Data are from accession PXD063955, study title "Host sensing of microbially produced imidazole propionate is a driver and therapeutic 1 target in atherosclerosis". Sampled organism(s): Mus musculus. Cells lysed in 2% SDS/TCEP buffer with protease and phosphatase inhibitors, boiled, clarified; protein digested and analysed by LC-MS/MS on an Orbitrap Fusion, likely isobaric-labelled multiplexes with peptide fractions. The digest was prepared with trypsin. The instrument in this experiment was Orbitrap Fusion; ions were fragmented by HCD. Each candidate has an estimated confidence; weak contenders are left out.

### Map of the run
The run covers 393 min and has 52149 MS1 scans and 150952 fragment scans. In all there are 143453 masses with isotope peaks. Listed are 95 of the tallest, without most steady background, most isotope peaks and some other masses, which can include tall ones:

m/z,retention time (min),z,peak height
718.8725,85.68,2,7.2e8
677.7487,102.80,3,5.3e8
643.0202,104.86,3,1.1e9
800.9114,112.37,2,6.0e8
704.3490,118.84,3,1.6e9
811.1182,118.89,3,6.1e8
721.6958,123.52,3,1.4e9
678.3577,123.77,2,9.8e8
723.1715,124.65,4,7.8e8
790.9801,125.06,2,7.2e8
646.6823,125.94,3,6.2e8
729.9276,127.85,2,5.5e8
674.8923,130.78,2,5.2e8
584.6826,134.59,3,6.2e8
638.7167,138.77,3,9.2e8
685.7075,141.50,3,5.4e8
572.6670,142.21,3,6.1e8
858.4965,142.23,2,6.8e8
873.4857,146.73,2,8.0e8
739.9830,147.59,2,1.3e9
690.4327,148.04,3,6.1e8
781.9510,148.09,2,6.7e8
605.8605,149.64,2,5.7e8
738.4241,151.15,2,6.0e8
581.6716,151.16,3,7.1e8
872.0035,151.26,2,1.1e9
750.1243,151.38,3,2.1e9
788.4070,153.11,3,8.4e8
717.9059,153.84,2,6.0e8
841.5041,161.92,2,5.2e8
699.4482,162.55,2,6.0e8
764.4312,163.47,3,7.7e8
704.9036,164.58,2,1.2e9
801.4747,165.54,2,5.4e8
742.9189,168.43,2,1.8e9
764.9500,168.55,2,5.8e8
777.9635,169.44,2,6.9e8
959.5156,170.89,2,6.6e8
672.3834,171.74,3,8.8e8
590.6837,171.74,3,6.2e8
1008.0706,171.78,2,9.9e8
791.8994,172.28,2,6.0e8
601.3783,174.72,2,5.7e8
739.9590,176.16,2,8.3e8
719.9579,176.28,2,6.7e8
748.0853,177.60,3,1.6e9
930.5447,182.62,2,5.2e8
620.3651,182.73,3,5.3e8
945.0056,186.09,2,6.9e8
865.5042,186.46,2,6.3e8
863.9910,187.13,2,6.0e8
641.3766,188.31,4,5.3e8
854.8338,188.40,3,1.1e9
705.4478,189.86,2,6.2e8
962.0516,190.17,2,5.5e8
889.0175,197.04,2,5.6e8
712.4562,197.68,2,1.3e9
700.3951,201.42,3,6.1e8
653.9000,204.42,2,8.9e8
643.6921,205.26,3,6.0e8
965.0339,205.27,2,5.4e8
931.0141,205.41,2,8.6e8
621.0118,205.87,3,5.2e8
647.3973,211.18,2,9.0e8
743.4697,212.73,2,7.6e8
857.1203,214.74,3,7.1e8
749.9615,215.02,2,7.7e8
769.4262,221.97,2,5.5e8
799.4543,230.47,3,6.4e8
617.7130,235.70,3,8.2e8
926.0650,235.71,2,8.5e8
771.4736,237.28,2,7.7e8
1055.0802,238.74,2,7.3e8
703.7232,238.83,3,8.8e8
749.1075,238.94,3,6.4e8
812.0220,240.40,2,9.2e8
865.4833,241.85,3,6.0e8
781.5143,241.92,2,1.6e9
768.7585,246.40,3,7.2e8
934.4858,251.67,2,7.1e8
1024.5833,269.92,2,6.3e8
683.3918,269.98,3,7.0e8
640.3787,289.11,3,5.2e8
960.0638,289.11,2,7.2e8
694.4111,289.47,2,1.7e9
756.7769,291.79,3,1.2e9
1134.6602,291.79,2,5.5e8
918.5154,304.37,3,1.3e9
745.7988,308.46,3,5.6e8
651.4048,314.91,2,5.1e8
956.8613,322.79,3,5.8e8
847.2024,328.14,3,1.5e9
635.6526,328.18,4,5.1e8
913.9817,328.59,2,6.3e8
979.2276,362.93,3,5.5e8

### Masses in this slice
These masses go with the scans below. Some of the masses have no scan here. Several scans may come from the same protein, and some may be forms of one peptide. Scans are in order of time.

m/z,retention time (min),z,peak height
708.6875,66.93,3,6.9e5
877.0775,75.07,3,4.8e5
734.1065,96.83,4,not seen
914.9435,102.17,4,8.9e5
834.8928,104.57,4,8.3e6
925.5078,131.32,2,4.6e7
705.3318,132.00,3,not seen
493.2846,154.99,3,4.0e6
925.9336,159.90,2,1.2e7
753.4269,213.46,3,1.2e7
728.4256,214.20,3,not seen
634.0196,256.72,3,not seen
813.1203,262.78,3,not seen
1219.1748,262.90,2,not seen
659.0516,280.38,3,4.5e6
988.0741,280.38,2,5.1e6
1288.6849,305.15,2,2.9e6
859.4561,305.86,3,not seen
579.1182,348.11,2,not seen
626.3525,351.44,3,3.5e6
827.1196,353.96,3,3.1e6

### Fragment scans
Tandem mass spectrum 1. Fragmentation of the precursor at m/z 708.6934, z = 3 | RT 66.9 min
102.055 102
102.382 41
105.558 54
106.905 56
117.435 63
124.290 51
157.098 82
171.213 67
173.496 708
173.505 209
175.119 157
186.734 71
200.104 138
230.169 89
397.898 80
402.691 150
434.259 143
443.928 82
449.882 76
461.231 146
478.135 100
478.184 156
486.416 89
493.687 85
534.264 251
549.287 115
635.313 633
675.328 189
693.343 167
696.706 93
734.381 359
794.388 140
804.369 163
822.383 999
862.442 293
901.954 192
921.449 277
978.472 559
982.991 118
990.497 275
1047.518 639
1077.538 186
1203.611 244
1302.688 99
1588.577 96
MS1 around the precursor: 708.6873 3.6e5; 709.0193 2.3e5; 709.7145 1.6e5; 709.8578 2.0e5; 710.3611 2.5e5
Top hit: [TMTpro]-EDGSEVGVGGAQVTGSNTR, probability 90%
From: Cullin-3 (Cul3, Q9JLV5)
Fragment assignments:
  175.119 y1
  534.264 y5
  635.313 y6
  734.381 y7
  862.442 y8
  990.497 y10
  1047.518 y11
  1203.611 y13
  1302.688 y14
  434.259 b1
  549.287 b2
  693.343 b4
  822.383 b5
  921.449 b6
  978.472 b7
  1077.538 b8
  675.328 b4-H2O
  804.369 b5-H2O
  794.388 a5
  157.098 VG internal
  200.104 AQ internal
  102.055 imm(E)

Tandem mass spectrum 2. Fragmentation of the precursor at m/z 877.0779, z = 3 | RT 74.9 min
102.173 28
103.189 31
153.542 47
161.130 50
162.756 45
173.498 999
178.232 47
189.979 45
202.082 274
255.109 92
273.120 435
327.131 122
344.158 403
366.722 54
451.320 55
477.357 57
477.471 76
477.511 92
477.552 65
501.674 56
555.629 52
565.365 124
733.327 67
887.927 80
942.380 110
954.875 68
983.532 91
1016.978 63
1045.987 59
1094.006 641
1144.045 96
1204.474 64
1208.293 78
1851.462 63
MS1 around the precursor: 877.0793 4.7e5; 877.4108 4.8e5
Top hit: NSAAVPGEEEREDFDTSTENK[TMTpro], probability 90%
From: a variant or close relative of Bromodomain adjacent to zinc finger domain protein 1A (Baz1a, O88379)
Fragment assignments:
  451.320 y1
  565.365 y2
  983.532 y6
  887.927 y12 2+
  1016.978 y14 2+
  1094.006 y16 2+
  202.082 b2
  273.120 b3
  344.158 b4
  255.109 b3-H2O
  327.131 b4-NH3

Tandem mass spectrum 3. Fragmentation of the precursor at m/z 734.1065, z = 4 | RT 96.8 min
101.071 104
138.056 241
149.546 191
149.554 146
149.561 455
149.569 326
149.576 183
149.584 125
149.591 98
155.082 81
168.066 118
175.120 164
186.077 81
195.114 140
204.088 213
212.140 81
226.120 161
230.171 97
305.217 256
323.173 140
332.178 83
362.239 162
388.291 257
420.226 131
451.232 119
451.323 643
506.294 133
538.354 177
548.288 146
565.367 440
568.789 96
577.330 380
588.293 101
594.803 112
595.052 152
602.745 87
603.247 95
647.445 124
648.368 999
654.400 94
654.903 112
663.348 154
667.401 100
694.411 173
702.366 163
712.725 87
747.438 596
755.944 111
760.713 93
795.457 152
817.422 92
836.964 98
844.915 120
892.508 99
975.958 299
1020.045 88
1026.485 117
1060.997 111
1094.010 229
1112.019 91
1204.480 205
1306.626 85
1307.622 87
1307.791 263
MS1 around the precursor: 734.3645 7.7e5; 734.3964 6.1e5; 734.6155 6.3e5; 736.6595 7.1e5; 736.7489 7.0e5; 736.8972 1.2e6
Against scan 2, the neutral mass is about 304.19 Da heavier. The peaks in common include scan 2's y1, y2 and y16 2+.
Top hit: [TMTpro]-NSAAVPGEEEREDFDTSTENK[TMTpro], probability 90%
From: a variant or close relative of Bromodomain adjacent to zinc finger domain protein 1A (Baz1a, O88379)
Fragment assignments:
  451.323 y1
  565.367 y2
  694.411 y3
  795.457 y4
  1094.010 y16 2+
  506.294 b2
  577.330 b3
  648.368 b4
  747.438 b5
  844.915 b13 2+
  975.958 b15 2+
  1026.485 b16 2+
  1060.997 b17-H2O 2+
  1112.019 b18-NH3 2+
  305.217 whole tag

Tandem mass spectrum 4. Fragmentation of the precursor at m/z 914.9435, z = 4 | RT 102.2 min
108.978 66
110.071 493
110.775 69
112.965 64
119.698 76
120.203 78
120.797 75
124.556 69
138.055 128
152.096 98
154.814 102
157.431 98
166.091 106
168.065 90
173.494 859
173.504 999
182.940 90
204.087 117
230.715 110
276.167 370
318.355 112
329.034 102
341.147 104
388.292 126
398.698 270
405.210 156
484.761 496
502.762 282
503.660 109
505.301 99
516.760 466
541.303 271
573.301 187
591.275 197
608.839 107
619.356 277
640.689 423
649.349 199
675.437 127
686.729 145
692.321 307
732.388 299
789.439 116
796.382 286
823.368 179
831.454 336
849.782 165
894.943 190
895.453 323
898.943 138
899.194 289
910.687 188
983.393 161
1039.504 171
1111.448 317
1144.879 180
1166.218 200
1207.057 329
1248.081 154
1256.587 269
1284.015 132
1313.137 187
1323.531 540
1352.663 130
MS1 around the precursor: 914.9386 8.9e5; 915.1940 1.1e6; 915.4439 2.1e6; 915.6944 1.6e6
Top hit: [TMTpro]-SQEM[Oxidation]VHLVNK[TMTpro]EPSETPDQC[Carbamidomethyl]MTADETR, probability 99%
From: CD44 antigen (Cd44, P15379)
Fragment assignments:
  276.167 y2
  405.210 y3
  591.275 y5
  692.321 y6
  823.368 y7
  983.393 y8
  1111.448 y9
  1323.531 y11
  1207.057 y18 2+
  1256.587 y19 2+
  1313.137 y20 2+
  649.349 b3
  796.382 b4
  895.453 b5
  516.760 b6 2+
  573.301 b7 2+
  640.689 b11 3+
  1248.081 y19-NH3 2+
  732.388 b4-CH4SO
  831.454 b5-CH4SO
  898.943 precursor-CH4SO 4+
  910.687 precursor-NH3 4+
  341.147 PDQ internal
  110.071 imm(H)
  899.194 precursor-CH4SO 4+ M+1

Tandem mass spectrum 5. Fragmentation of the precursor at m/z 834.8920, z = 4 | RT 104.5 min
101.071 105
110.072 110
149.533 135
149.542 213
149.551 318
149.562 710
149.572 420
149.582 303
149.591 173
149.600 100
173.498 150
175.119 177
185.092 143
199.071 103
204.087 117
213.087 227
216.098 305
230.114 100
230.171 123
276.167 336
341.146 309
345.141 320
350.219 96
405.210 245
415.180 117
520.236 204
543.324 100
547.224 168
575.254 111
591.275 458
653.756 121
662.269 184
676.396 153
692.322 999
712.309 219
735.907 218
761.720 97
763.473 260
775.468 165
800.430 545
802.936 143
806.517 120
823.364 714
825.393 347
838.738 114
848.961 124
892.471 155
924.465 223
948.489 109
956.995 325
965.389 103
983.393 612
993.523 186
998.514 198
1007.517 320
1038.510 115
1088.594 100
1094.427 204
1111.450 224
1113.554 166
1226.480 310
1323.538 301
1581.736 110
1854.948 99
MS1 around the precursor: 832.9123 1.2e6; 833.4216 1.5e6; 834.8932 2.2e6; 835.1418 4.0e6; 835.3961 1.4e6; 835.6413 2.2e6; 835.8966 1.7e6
Against scan 4, this peptide measures about 320.21 Da lighter. Shared peaks include that scan's y2, y3, y5, y6, y7, y8, y9 and y11. Shifted by that mass: scan 4's b5 to 575.254.
Top hit: SQEMVHLVNK[TMTpro]EPSETPDQC[Carbamidomethyl]MTADETR, probability 99%
From: CD44 antigen (Cd44, P15379)
Fragment assignments:
  175.119 y1
  276.167 y2
  405.210 y3
  520.236 y4
  591.275 y5
  692.322 y6
  823.364 y7
  983.393 y8
  1111.450 y9
  1226.480 y10
  1323.538 y11
  662.269 y11 2+
  216.098 b2
  345.141 b3
  575.254 b5
  712.309 b6
  825.393 b7
  924.465 b8
  1038.510 b9
  735.907 b10 2+
  800.430 b11 2+
  848.961 b12 2+
  892.471 b13 2+
  956.995 b14 2+
  1007.517 b15 2+
  1113.554 b17 2+
  838.738 b19 3+
  1581.736 b25 2+
  965.389 y8-H2O
  1094.427 y9-NH3
  547.224 y9-H2O 2+
  653.756 y11-NH3 2+
  199.071 b2-NH3
  948.489 b14-NH3 2+
  998.514 b15-H2O 2+
  185.092 PS internal
  213.087 PD internal
  341.146 PDQ internal
  350.219 VHL internal
  415.180 PSET internal
  676.396 NK[TMTpro]E internal
  775.468 VNK[TMTpro]E internal
  101.071 imm(Q)
  110.072 imm(H)

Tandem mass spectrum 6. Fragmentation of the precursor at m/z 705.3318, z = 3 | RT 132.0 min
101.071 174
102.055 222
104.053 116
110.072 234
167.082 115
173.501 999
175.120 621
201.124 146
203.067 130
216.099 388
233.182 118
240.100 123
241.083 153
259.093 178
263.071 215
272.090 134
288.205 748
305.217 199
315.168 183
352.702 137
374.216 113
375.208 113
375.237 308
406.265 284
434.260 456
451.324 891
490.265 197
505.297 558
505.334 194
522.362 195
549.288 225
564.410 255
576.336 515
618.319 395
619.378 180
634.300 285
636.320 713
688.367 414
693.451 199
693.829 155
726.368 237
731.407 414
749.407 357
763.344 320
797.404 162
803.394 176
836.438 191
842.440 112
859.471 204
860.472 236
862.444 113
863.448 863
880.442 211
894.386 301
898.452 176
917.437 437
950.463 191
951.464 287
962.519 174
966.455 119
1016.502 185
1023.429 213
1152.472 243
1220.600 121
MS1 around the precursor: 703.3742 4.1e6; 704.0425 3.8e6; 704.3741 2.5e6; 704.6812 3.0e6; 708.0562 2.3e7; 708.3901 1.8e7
Top hit: [TMTpro]-TVNEDVEEMEMEQAR, probability 99%
From: Bromodomain adjacent to zinc finger domain protein 1A (Baz1a, O88379)
Fragment assignments:
  175.120 y1
  374.216 y3
  634.300 y5
  763.344 y6
  894.386 y7
  1023.429 y8
  1152.472 y9
  406.265 b1
  505.334 b2
  619.378 b3
  863.448 b5
  962.519 b6
  1220.600 b8
  101.071 imm(Q)
  102.055 imm(E)
  104.053 imm(M)
  305.217 whole tag

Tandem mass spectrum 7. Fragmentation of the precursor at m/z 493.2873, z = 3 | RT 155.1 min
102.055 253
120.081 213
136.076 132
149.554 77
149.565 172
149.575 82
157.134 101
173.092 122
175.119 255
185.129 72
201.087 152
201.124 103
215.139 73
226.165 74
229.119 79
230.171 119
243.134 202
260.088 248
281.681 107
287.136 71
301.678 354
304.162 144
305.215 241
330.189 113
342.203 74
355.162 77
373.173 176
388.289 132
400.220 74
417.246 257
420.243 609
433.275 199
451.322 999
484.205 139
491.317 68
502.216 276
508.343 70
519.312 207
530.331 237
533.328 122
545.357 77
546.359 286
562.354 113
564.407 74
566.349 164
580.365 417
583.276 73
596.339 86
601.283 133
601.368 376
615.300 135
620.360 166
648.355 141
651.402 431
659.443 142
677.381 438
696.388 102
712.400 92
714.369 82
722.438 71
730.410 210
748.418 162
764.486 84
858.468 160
Top hit: ISGDLEVLAEK[TMTpro], probability 98%
From: Acidic leucine-rich nuclear phosphoprotein 32 family member A (Anp32a, O35381) (or a close relative)
Fragment assignments:
  451.322 y1
  226.165 y1 2+
  580.365 y2
  651.402 y3
  764.486 y4
  201.124 b2
  373.173 b4
  615.300 b6
  714.369 b7
  562.354 y2-H2O
  281.681 y2-H2O 2+
  355.162 b4-H2O
  260.088 SGD internal
  342.203 LEV internal
  102.055 imm(E)
  305.215 whole tag

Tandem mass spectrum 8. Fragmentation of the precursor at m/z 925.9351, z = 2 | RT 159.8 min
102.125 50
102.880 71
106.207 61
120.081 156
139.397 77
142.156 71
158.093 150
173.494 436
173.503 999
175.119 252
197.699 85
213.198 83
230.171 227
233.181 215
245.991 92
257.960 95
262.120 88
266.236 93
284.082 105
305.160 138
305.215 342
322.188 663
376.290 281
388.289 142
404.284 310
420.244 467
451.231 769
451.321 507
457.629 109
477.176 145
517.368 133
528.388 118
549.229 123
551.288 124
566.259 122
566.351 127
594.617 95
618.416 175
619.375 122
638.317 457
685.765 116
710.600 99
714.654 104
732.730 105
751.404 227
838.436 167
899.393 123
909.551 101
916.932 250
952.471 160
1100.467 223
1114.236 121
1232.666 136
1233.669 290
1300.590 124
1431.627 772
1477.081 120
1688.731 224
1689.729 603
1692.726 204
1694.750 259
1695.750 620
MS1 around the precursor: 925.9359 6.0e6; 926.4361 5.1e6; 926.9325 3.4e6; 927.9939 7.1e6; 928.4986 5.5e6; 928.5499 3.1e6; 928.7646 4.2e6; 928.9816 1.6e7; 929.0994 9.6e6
Top hit: [TMTpro]-DMSISNTTMDEFR, probability 99%
From: Cullin-3 (Cul3, Q9JLV5)
Fragment assignments:
  175.119 y1
  322.188 y2
  451.231 y3
  566.259 y4
  899.393 y7
  1100.467 y9
  1300.590 y11
  1431.627 y12
  420.244 b1
  551.288 b2
  638.317 b3
  751.404 b4
  838.436 b5
  952.471 b6
  158.093 y1-NH3
  305.160 y2-NH3
  549.229 y4-NH3
  916.932 precursor-H2O 2+
  120.081 imm(F)
  305.215 whole tag

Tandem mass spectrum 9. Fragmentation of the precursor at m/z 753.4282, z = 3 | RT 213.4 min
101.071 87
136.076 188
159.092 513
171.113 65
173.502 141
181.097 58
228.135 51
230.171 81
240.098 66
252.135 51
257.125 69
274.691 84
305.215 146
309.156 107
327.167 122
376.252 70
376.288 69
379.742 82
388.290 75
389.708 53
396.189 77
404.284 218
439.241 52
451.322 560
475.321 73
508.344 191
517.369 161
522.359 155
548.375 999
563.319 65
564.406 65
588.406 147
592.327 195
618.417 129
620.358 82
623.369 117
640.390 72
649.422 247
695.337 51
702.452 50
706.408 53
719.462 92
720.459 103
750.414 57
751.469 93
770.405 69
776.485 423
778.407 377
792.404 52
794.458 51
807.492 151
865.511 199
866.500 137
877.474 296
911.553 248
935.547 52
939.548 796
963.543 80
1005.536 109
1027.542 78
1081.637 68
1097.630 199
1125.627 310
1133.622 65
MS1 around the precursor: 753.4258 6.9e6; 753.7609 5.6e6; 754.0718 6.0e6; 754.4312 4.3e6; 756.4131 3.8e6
Top hit: [TMTpro]-VLTTGYWPTQSATPK[TMTpro], probability 99%
From: Cullin-3 (Cul3, Q9JLV5)
Fragment assignments:
  451.322 y1
  548.375 y2
  274.691 y2 2+
  649.422 y3
  720.459 y4
  807.492 y5
  935.547 y6
  770.405 y11 2+
  404.284 b1
  517.369 b2
  618.417 b3
  719.462 b4
  776.485 b5
  939.548 b6
  1125.627 b7
  702.452 y4-H2O
  376.288 a1
  911.553 a6
  1097.630 a7
  309.156 PTQ-H2O internal
  327.167 PTQ internal
  101.071 imm(Q)
  136.076 imm(Y)
  159.092 imm(W)
  305.215 whole tag
Looks chimeric with: [TMTpro]-ASEWVQQVSGLM[Oxidation]DGK[TMTpro], 3+, precursor 753.74. Ions: y2 508.344, b3 592.327, y3 623.369, b4 778.407, b5 877.474, b6 1005.536, y7 1027.542

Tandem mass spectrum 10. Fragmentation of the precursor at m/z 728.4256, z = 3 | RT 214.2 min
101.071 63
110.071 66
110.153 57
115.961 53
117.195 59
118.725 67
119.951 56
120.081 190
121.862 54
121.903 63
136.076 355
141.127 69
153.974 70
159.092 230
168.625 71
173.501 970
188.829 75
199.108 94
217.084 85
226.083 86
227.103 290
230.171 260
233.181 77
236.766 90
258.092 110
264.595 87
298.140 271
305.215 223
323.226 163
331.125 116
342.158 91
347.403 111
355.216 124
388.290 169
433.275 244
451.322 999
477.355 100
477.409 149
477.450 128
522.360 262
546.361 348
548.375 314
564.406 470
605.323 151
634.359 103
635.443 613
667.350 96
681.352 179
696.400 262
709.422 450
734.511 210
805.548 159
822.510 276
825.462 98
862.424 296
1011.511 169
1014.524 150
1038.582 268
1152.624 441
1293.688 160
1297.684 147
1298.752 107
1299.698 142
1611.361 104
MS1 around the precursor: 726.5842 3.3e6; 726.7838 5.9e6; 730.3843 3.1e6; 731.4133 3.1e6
Top hit: [TMTpro]-QIYLTDNPEAVAIK[TMTpro], probability 99%
From: DCC-interacting protein 13-beta (Appl2, Q8K3G9)
Fragment assignments:
  451.322 y1
  564.406 y2
  635.443 y3
  734.511 y4
  805.548 y5
  433.275 b1
  546.361 b2
  709.422 b3
  822.510 b4
  1038.582 b6
  1152.624 b7
  298.140 PEA internal
  331.125 TDN internal
  101.071 imm(Q)
  136.076 imm(Y)
  305.215 whole tag

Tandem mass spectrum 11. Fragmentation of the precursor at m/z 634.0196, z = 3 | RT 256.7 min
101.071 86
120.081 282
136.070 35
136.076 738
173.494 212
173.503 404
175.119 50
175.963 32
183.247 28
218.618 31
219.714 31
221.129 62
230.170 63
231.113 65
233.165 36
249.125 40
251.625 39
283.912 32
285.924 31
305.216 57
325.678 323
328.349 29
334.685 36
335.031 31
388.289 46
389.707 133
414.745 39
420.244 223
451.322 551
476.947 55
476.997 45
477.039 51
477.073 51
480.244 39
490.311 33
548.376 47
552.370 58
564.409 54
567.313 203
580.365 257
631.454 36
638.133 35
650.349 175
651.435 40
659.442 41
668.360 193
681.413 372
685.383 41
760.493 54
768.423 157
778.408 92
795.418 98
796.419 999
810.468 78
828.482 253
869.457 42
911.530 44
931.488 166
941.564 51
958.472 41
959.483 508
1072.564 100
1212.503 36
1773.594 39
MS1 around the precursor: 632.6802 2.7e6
Top hit: [TMTpro]-DFTQYIFTEK[TMTpro], probability 99%
From: H/ACA ribonucleoprotein complex non-core subunit NAF1 (Naf1, Q3UMQ8)
Fragment assignments:
  451.322 y1
  580.365 y2
  681.413 y3
  828.482 y4
  414.745 y4 2+
  941.564 y5
  420.244 b1
  567.313 b2
  668.360 b3
  796.419 b4
  959.483 b5
  1072.564 b6
  810.468 y4-H2O
  650.349 b3-H2O
  778.408 b4-H2O
  768.423 a4
  931.488 a5
  221.129 FT-CO internal
  231.113 FT-H2O internal
  249.125 FT internal
  101.071 imm(Q)
  120.081 imm(F)
  136.076 imm(Y)
  305.216 whole tag

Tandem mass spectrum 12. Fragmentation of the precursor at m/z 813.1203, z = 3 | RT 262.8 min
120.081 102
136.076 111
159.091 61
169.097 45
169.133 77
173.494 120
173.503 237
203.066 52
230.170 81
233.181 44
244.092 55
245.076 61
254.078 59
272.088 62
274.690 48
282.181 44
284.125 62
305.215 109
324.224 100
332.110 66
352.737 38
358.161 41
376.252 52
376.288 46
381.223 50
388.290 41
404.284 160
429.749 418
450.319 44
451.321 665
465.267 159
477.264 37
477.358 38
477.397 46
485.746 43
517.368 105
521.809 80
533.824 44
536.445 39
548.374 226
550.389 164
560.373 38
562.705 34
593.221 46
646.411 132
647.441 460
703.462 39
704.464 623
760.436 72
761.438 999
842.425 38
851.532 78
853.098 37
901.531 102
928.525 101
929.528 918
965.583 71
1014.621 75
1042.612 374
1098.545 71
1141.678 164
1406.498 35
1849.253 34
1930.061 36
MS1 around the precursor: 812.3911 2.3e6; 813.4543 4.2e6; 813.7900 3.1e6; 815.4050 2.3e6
Top hit: [TMTpro]-VLEDPAIVSDENFGPVK[TMTpro], probability 99%
From: NAD kinase (Nadk, P58058)
Fragment assignments:
  451.321 y1
  550.389 y2
  647.441 y3
  324.224 y3 2+
  704.464 y4
  352.737 y4 2+
  851.532 y5
  965.583 y6
  404.284 b1
  517.368 b2
  646.411 b3
  761.438 b4
  929.528 b6
  1042.612 b7
  1141.678 b8
  376.288 a1
  901.531 a6
  1014.621 a7
  169.097 PA internal
  203.066 SD internal
  244.092 EN internal
  245.076 ED internal
  282.181 PAI internal
  284.125 DPA internal
  332.110 SDE internal
  358.161 LED internal
  120.081 imm(F)
  305.215 whole tag

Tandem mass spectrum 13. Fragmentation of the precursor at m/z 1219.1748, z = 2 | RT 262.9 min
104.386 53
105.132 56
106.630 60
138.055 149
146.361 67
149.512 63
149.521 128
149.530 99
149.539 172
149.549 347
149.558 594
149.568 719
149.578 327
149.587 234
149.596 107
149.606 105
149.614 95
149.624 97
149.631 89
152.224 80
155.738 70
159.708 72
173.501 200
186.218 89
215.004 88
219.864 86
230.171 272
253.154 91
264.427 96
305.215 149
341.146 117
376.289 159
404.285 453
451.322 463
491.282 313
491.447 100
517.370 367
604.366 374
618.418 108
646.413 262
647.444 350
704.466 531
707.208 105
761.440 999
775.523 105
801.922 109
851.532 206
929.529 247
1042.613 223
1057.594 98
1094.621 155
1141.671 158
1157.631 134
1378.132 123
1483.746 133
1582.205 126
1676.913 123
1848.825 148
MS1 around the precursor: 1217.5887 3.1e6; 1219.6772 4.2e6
Same neutral mass as scan 12, at another charge and at about the same time. Shared peaks include that scan's b3, b4, b6, b7, y1, y3, y4 and y5.
Top hit: [TMTpro]-VLEDPAIVSDENFGPVK[TMTpro], probability 99%
From: NAD kinase (Nadk, P58058)
Fragment assignments:
  451.322 y1
  647.444 y3
  704.466 y4
  851.532 y5
  1094.621 y7
  1676.913 y13
  404.285 b1
  517.370 b2
  646.413 b3
  761.440 b4
  929.529 b6
  1042.613 b7
  376.289 a1
  618.418 a3
  305.215 whole tag

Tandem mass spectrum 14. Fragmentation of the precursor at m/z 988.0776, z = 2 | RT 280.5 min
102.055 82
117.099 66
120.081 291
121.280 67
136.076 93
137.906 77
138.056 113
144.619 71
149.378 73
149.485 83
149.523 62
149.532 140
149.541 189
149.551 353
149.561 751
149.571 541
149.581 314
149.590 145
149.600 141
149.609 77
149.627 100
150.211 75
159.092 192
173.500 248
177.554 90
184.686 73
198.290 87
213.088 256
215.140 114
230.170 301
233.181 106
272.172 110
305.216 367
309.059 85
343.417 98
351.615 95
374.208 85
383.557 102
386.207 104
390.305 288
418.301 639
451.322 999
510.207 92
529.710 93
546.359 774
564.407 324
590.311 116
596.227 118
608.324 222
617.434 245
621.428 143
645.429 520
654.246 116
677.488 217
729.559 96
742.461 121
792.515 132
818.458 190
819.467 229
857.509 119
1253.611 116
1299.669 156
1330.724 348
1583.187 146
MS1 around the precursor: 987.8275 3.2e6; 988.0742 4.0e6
Top hit: [TMTpro]-IQVPDYYDIIK[TMTpro], probability 99%
From: Bromodomain adjacent to zinc finger domain protein 1A (Baz1a, O88379)
Fragment assignments:
  451.322 y1
  564.407 y2
  677.488 y3
  792.515 y4
  1330.724 y8
  418.301 b1
  546.359 b2
  645.429 b3
  857.509 b5
  390.305 a1
  617.434 a3
  654.246 PDYYD internal
  136.076 imm(Y)
  305.216 whole tag

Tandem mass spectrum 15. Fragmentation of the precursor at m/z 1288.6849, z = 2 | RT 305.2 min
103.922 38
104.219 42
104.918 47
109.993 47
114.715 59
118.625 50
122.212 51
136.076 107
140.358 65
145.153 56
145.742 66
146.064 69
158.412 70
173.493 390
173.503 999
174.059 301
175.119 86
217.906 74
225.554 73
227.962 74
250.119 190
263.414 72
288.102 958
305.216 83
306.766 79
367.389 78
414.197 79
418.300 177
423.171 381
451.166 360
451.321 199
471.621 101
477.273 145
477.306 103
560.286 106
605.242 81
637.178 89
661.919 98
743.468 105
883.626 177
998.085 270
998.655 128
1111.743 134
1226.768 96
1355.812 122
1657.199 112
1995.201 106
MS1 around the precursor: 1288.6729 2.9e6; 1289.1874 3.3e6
Top hit: [Acetyl]-MNYMPGTASLIEDIDK[TMTpro]K[TMTpro], probability 99%
From: U6 snRNA-associated Sm-like protein LSm1 (Lsm1, Q8VC85)
Fragment assignments:
  451.321 y1
  883.626 y2
  998.655 y3
  1111.743 y4
  1226.768 y5
  1355.812 y6
  998.085 y13 2+
  174.059 b1
  288.102 b2
  451.166 b3
  146.064 a1
  423.171 a3
  414.197 PGTAS internal
  136.076 imm(Y)
  305.216 whole tag

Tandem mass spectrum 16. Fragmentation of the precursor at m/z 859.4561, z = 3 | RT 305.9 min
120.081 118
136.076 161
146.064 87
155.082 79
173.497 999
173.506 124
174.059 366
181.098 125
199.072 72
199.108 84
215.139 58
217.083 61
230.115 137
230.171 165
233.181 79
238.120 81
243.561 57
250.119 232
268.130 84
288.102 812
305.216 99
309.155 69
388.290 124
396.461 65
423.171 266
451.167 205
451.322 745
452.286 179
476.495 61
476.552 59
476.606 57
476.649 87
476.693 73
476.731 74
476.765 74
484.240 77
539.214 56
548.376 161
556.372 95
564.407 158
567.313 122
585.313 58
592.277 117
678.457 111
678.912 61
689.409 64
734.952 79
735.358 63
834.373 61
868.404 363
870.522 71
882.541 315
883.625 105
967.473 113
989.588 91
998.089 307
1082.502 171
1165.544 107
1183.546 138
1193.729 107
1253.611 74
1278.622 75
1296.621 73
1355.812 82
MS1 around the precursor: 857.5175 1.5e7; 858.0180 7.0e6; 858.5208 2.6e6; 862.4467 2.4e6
Same neutral mass as scan 15, at another charge. The peaks in common include that scan's b1, b2, b3, y1, y2, y6 and y13 2+.
Top hit: [Acetyl]-MNYMPGTASLIEDIDK[TMTpro]K[TMTpro], probability 99%
From: U6 snRNA-associated Sm-like protein LSm1 (Lsm1, Q8VC85)
Fragment assignments:
  451.322 y1
  883.625 y2
  556.372 y4 2+
  1355.812 y6
  734.952 y7 2+
  870.522 y10 2+
  998.089 y13 2+
  174.059 b1
  288.102 b2
  451.167 b3
  146.064 a1
  423.171 a3
  230.115 GTA internal
  136.076 imm(Y)
  305.216 whole tag

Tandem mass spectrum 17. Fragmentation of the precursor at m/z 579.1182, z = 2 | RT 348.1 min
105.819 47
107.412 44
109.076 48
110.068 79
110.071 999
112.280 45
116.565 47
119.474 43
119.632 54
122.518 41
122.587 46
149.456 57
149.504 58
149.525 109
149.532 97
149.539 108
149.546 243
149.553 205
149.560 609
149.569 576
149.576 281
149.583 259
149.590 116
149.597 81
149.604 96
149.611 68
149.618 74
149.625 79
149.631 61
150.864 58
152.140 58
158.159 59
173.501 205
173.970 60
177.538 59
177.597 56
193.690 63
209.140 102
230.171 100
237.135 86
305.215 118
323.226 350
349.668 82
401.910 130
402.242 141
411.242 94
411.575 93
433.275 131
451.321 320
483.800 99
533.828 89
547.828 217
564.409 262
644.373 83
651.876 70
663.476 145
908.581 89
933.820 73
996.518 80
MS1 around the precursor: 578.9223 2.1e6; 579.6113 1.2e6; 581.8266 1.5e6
Top hit: no confident match

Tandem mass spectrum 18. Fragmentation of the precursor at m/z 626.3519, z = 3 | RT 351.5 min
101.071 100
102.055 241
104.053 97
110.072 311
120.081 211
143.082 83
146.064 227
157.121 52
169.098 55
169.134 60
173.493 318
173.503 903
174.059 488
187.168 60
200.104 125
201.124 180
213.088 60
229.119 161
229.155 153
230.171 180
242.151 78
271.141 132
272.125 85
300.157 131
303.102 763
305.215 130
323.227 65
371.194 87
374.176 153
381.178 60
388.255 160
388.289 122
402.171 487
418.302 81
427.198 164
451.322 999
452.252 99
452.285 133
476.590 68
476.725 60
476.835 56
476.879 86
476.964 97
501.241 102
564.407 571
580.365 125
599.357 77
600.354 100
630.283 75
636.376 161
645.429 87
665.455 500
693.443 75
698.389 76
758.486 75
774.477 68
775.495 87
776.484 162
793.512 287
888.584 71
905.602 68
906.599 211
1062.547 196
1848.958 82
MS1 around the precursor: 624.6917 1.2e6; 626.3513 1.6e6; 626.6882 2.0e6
Top hit: [Acetyl]-MEVVEAAAQLQTLK[TMTpro], probability 99%
From: H/ACA ribonucleoprotein complex non-core subunit NAF1 (Naf1, Q3UMQ8)
Fragment assignments:
  451.322 y1
  564.407 y2
  665.455 y3
  793.512 y4
  906.599 y5
  174.059 b1
  303.102 b2
  402.171 b3
  501.241 b4
  630.283 b5
  776.484 y4-NH3
  388.255 y4-H2O 2+
  888.584 y5-H2O
  146.064 a1
  374.176 a3
  143.082 AA internal
  200.104 AQ internal
  201.124 EV-CO internal
  229.119 EV internal
  242.151 QL internal
  271.141 AAQ internal
  272.125 EAA internal
  300.157 VEA internal
  371.194 VEAA internal
  101.071 imm(Q)
  102.055 imm(E)
  104.053 imm(M)
  305.215 whole tag

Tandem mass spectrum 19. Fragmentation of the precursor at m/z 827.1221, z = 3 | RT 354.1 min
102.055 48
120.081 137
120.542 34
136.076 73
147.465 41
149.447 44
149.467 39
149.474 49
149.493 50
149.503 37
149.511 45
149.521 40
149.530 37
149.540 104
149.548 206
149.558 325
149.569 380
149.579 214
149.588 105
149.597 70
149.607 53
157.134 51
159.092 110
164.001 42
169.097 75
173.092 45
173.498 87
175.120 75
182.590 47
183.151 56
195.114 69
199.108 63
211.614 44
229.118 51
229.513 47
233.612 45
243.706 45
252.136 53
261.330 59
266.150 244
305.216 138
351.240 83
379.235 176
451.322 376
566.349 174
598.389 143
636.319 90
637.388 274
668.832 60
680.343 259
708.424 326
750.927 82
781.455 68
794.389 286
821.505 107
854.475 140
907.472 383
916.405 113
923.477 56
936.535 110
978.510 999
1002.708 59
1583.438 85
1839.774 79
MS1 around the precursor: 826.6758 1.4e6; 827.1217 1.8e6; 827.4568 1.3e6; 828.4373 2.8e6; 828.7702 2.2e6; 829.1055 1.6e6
Top hit: no reliable match

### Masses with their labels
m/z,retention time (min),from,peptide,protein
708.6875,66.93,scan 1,[TMTpro]-EDGSEVGVGGAQVTGSNTR,Cul3
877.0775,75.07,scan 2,NSAAVPGEEEREDFDTSTENK[TMTpro],a variant or close relative of Baz1a
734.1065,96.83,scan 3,[TMTpro]-NSAAVPGEEEREDFDTSTENK[TMTpro],a variant or close relative of Baz1a
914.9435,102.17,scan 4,[TMTpro]-SQEM[Oxidation]VHLVNK[TMTpro]EPSETPDQC[Carbamidomethyl]MTADETR,Cd44
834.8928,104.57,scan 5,SQEMVHLVNK[TMTpro]EPSETPDQC[Carbamidomethyl]MTADETR,Cd44
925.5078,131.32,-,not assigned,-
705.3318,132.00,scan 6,[TMTpro]-TVNEDVEEMEMEQAR,Baz1a
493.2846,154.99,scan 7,ISGDLEVLAEK[TMTpro],Anp32a (or a close relative)
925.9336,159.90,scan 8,[TMTpro]-DMSISNTTMDEFR,Cul3
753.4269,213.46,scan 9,[TMTpro]-VLTTGYWPTQSATPK[TMTpro],Cul3
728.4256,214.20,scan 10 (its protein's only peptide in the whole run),[TMTpro]-QIYLTDNPEAVAIK[TMTpro],Appl2 (rests on one peptide)
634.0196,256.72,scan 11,[TMTpro]-DFTQYIFTEK[TMTpro],Naf1
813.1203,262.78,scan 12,[TMTpro]-VLEDPAIVSDENFGPVK[TMTpro],Nadk
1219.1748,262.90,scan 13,[TMTpro]-VLEDPAIVSDENFGPVK[TMTpro],Nadk
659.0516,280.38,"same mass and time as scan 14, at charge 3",[TMTpro]-IQVPDYYDIIK[TMTpro],Baz1a
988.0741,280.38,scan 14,[TMTpro]-IQVPDYYDIIK[TMTpro],Baz1a
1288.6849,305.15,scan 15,[Acetyl]-MNYMPGTASLIEDIDK[TMTpro]K[TMTpro],Lsm1
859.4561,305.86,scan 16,[Acetyl]-MNYMPGTASLIEDIDK[TMTpro]K[TMTpro],Lsm1
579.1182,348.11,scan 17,not assigned,-
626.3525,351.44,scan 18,[Acetyl]-MEVVEAAAQLQTLK[TMTpro],Naf1
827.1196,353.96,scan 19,not assigned,-

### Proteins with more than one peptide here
- Scans 1, 8 and 9: 3 peptides of Cullin-3 (Cul3, Q9JLV5). These scans cover residues 476-488, 507-521 and 570-588 of its 768 residues.
- Scans 2, 3, 6 and 14: 3 peptides of Bromodomain adjacent to zinc finger domain protein 1A (Baz1a, O88379) or of its close relatives.
- Scans 11 and 18: 2 peptides of H/ACA ribonucleoprotein complex non-core subunit NAF1 (Naf1, Q3UMQ8). These scans cover residues 1-14 and 274-283 of its 489 residues.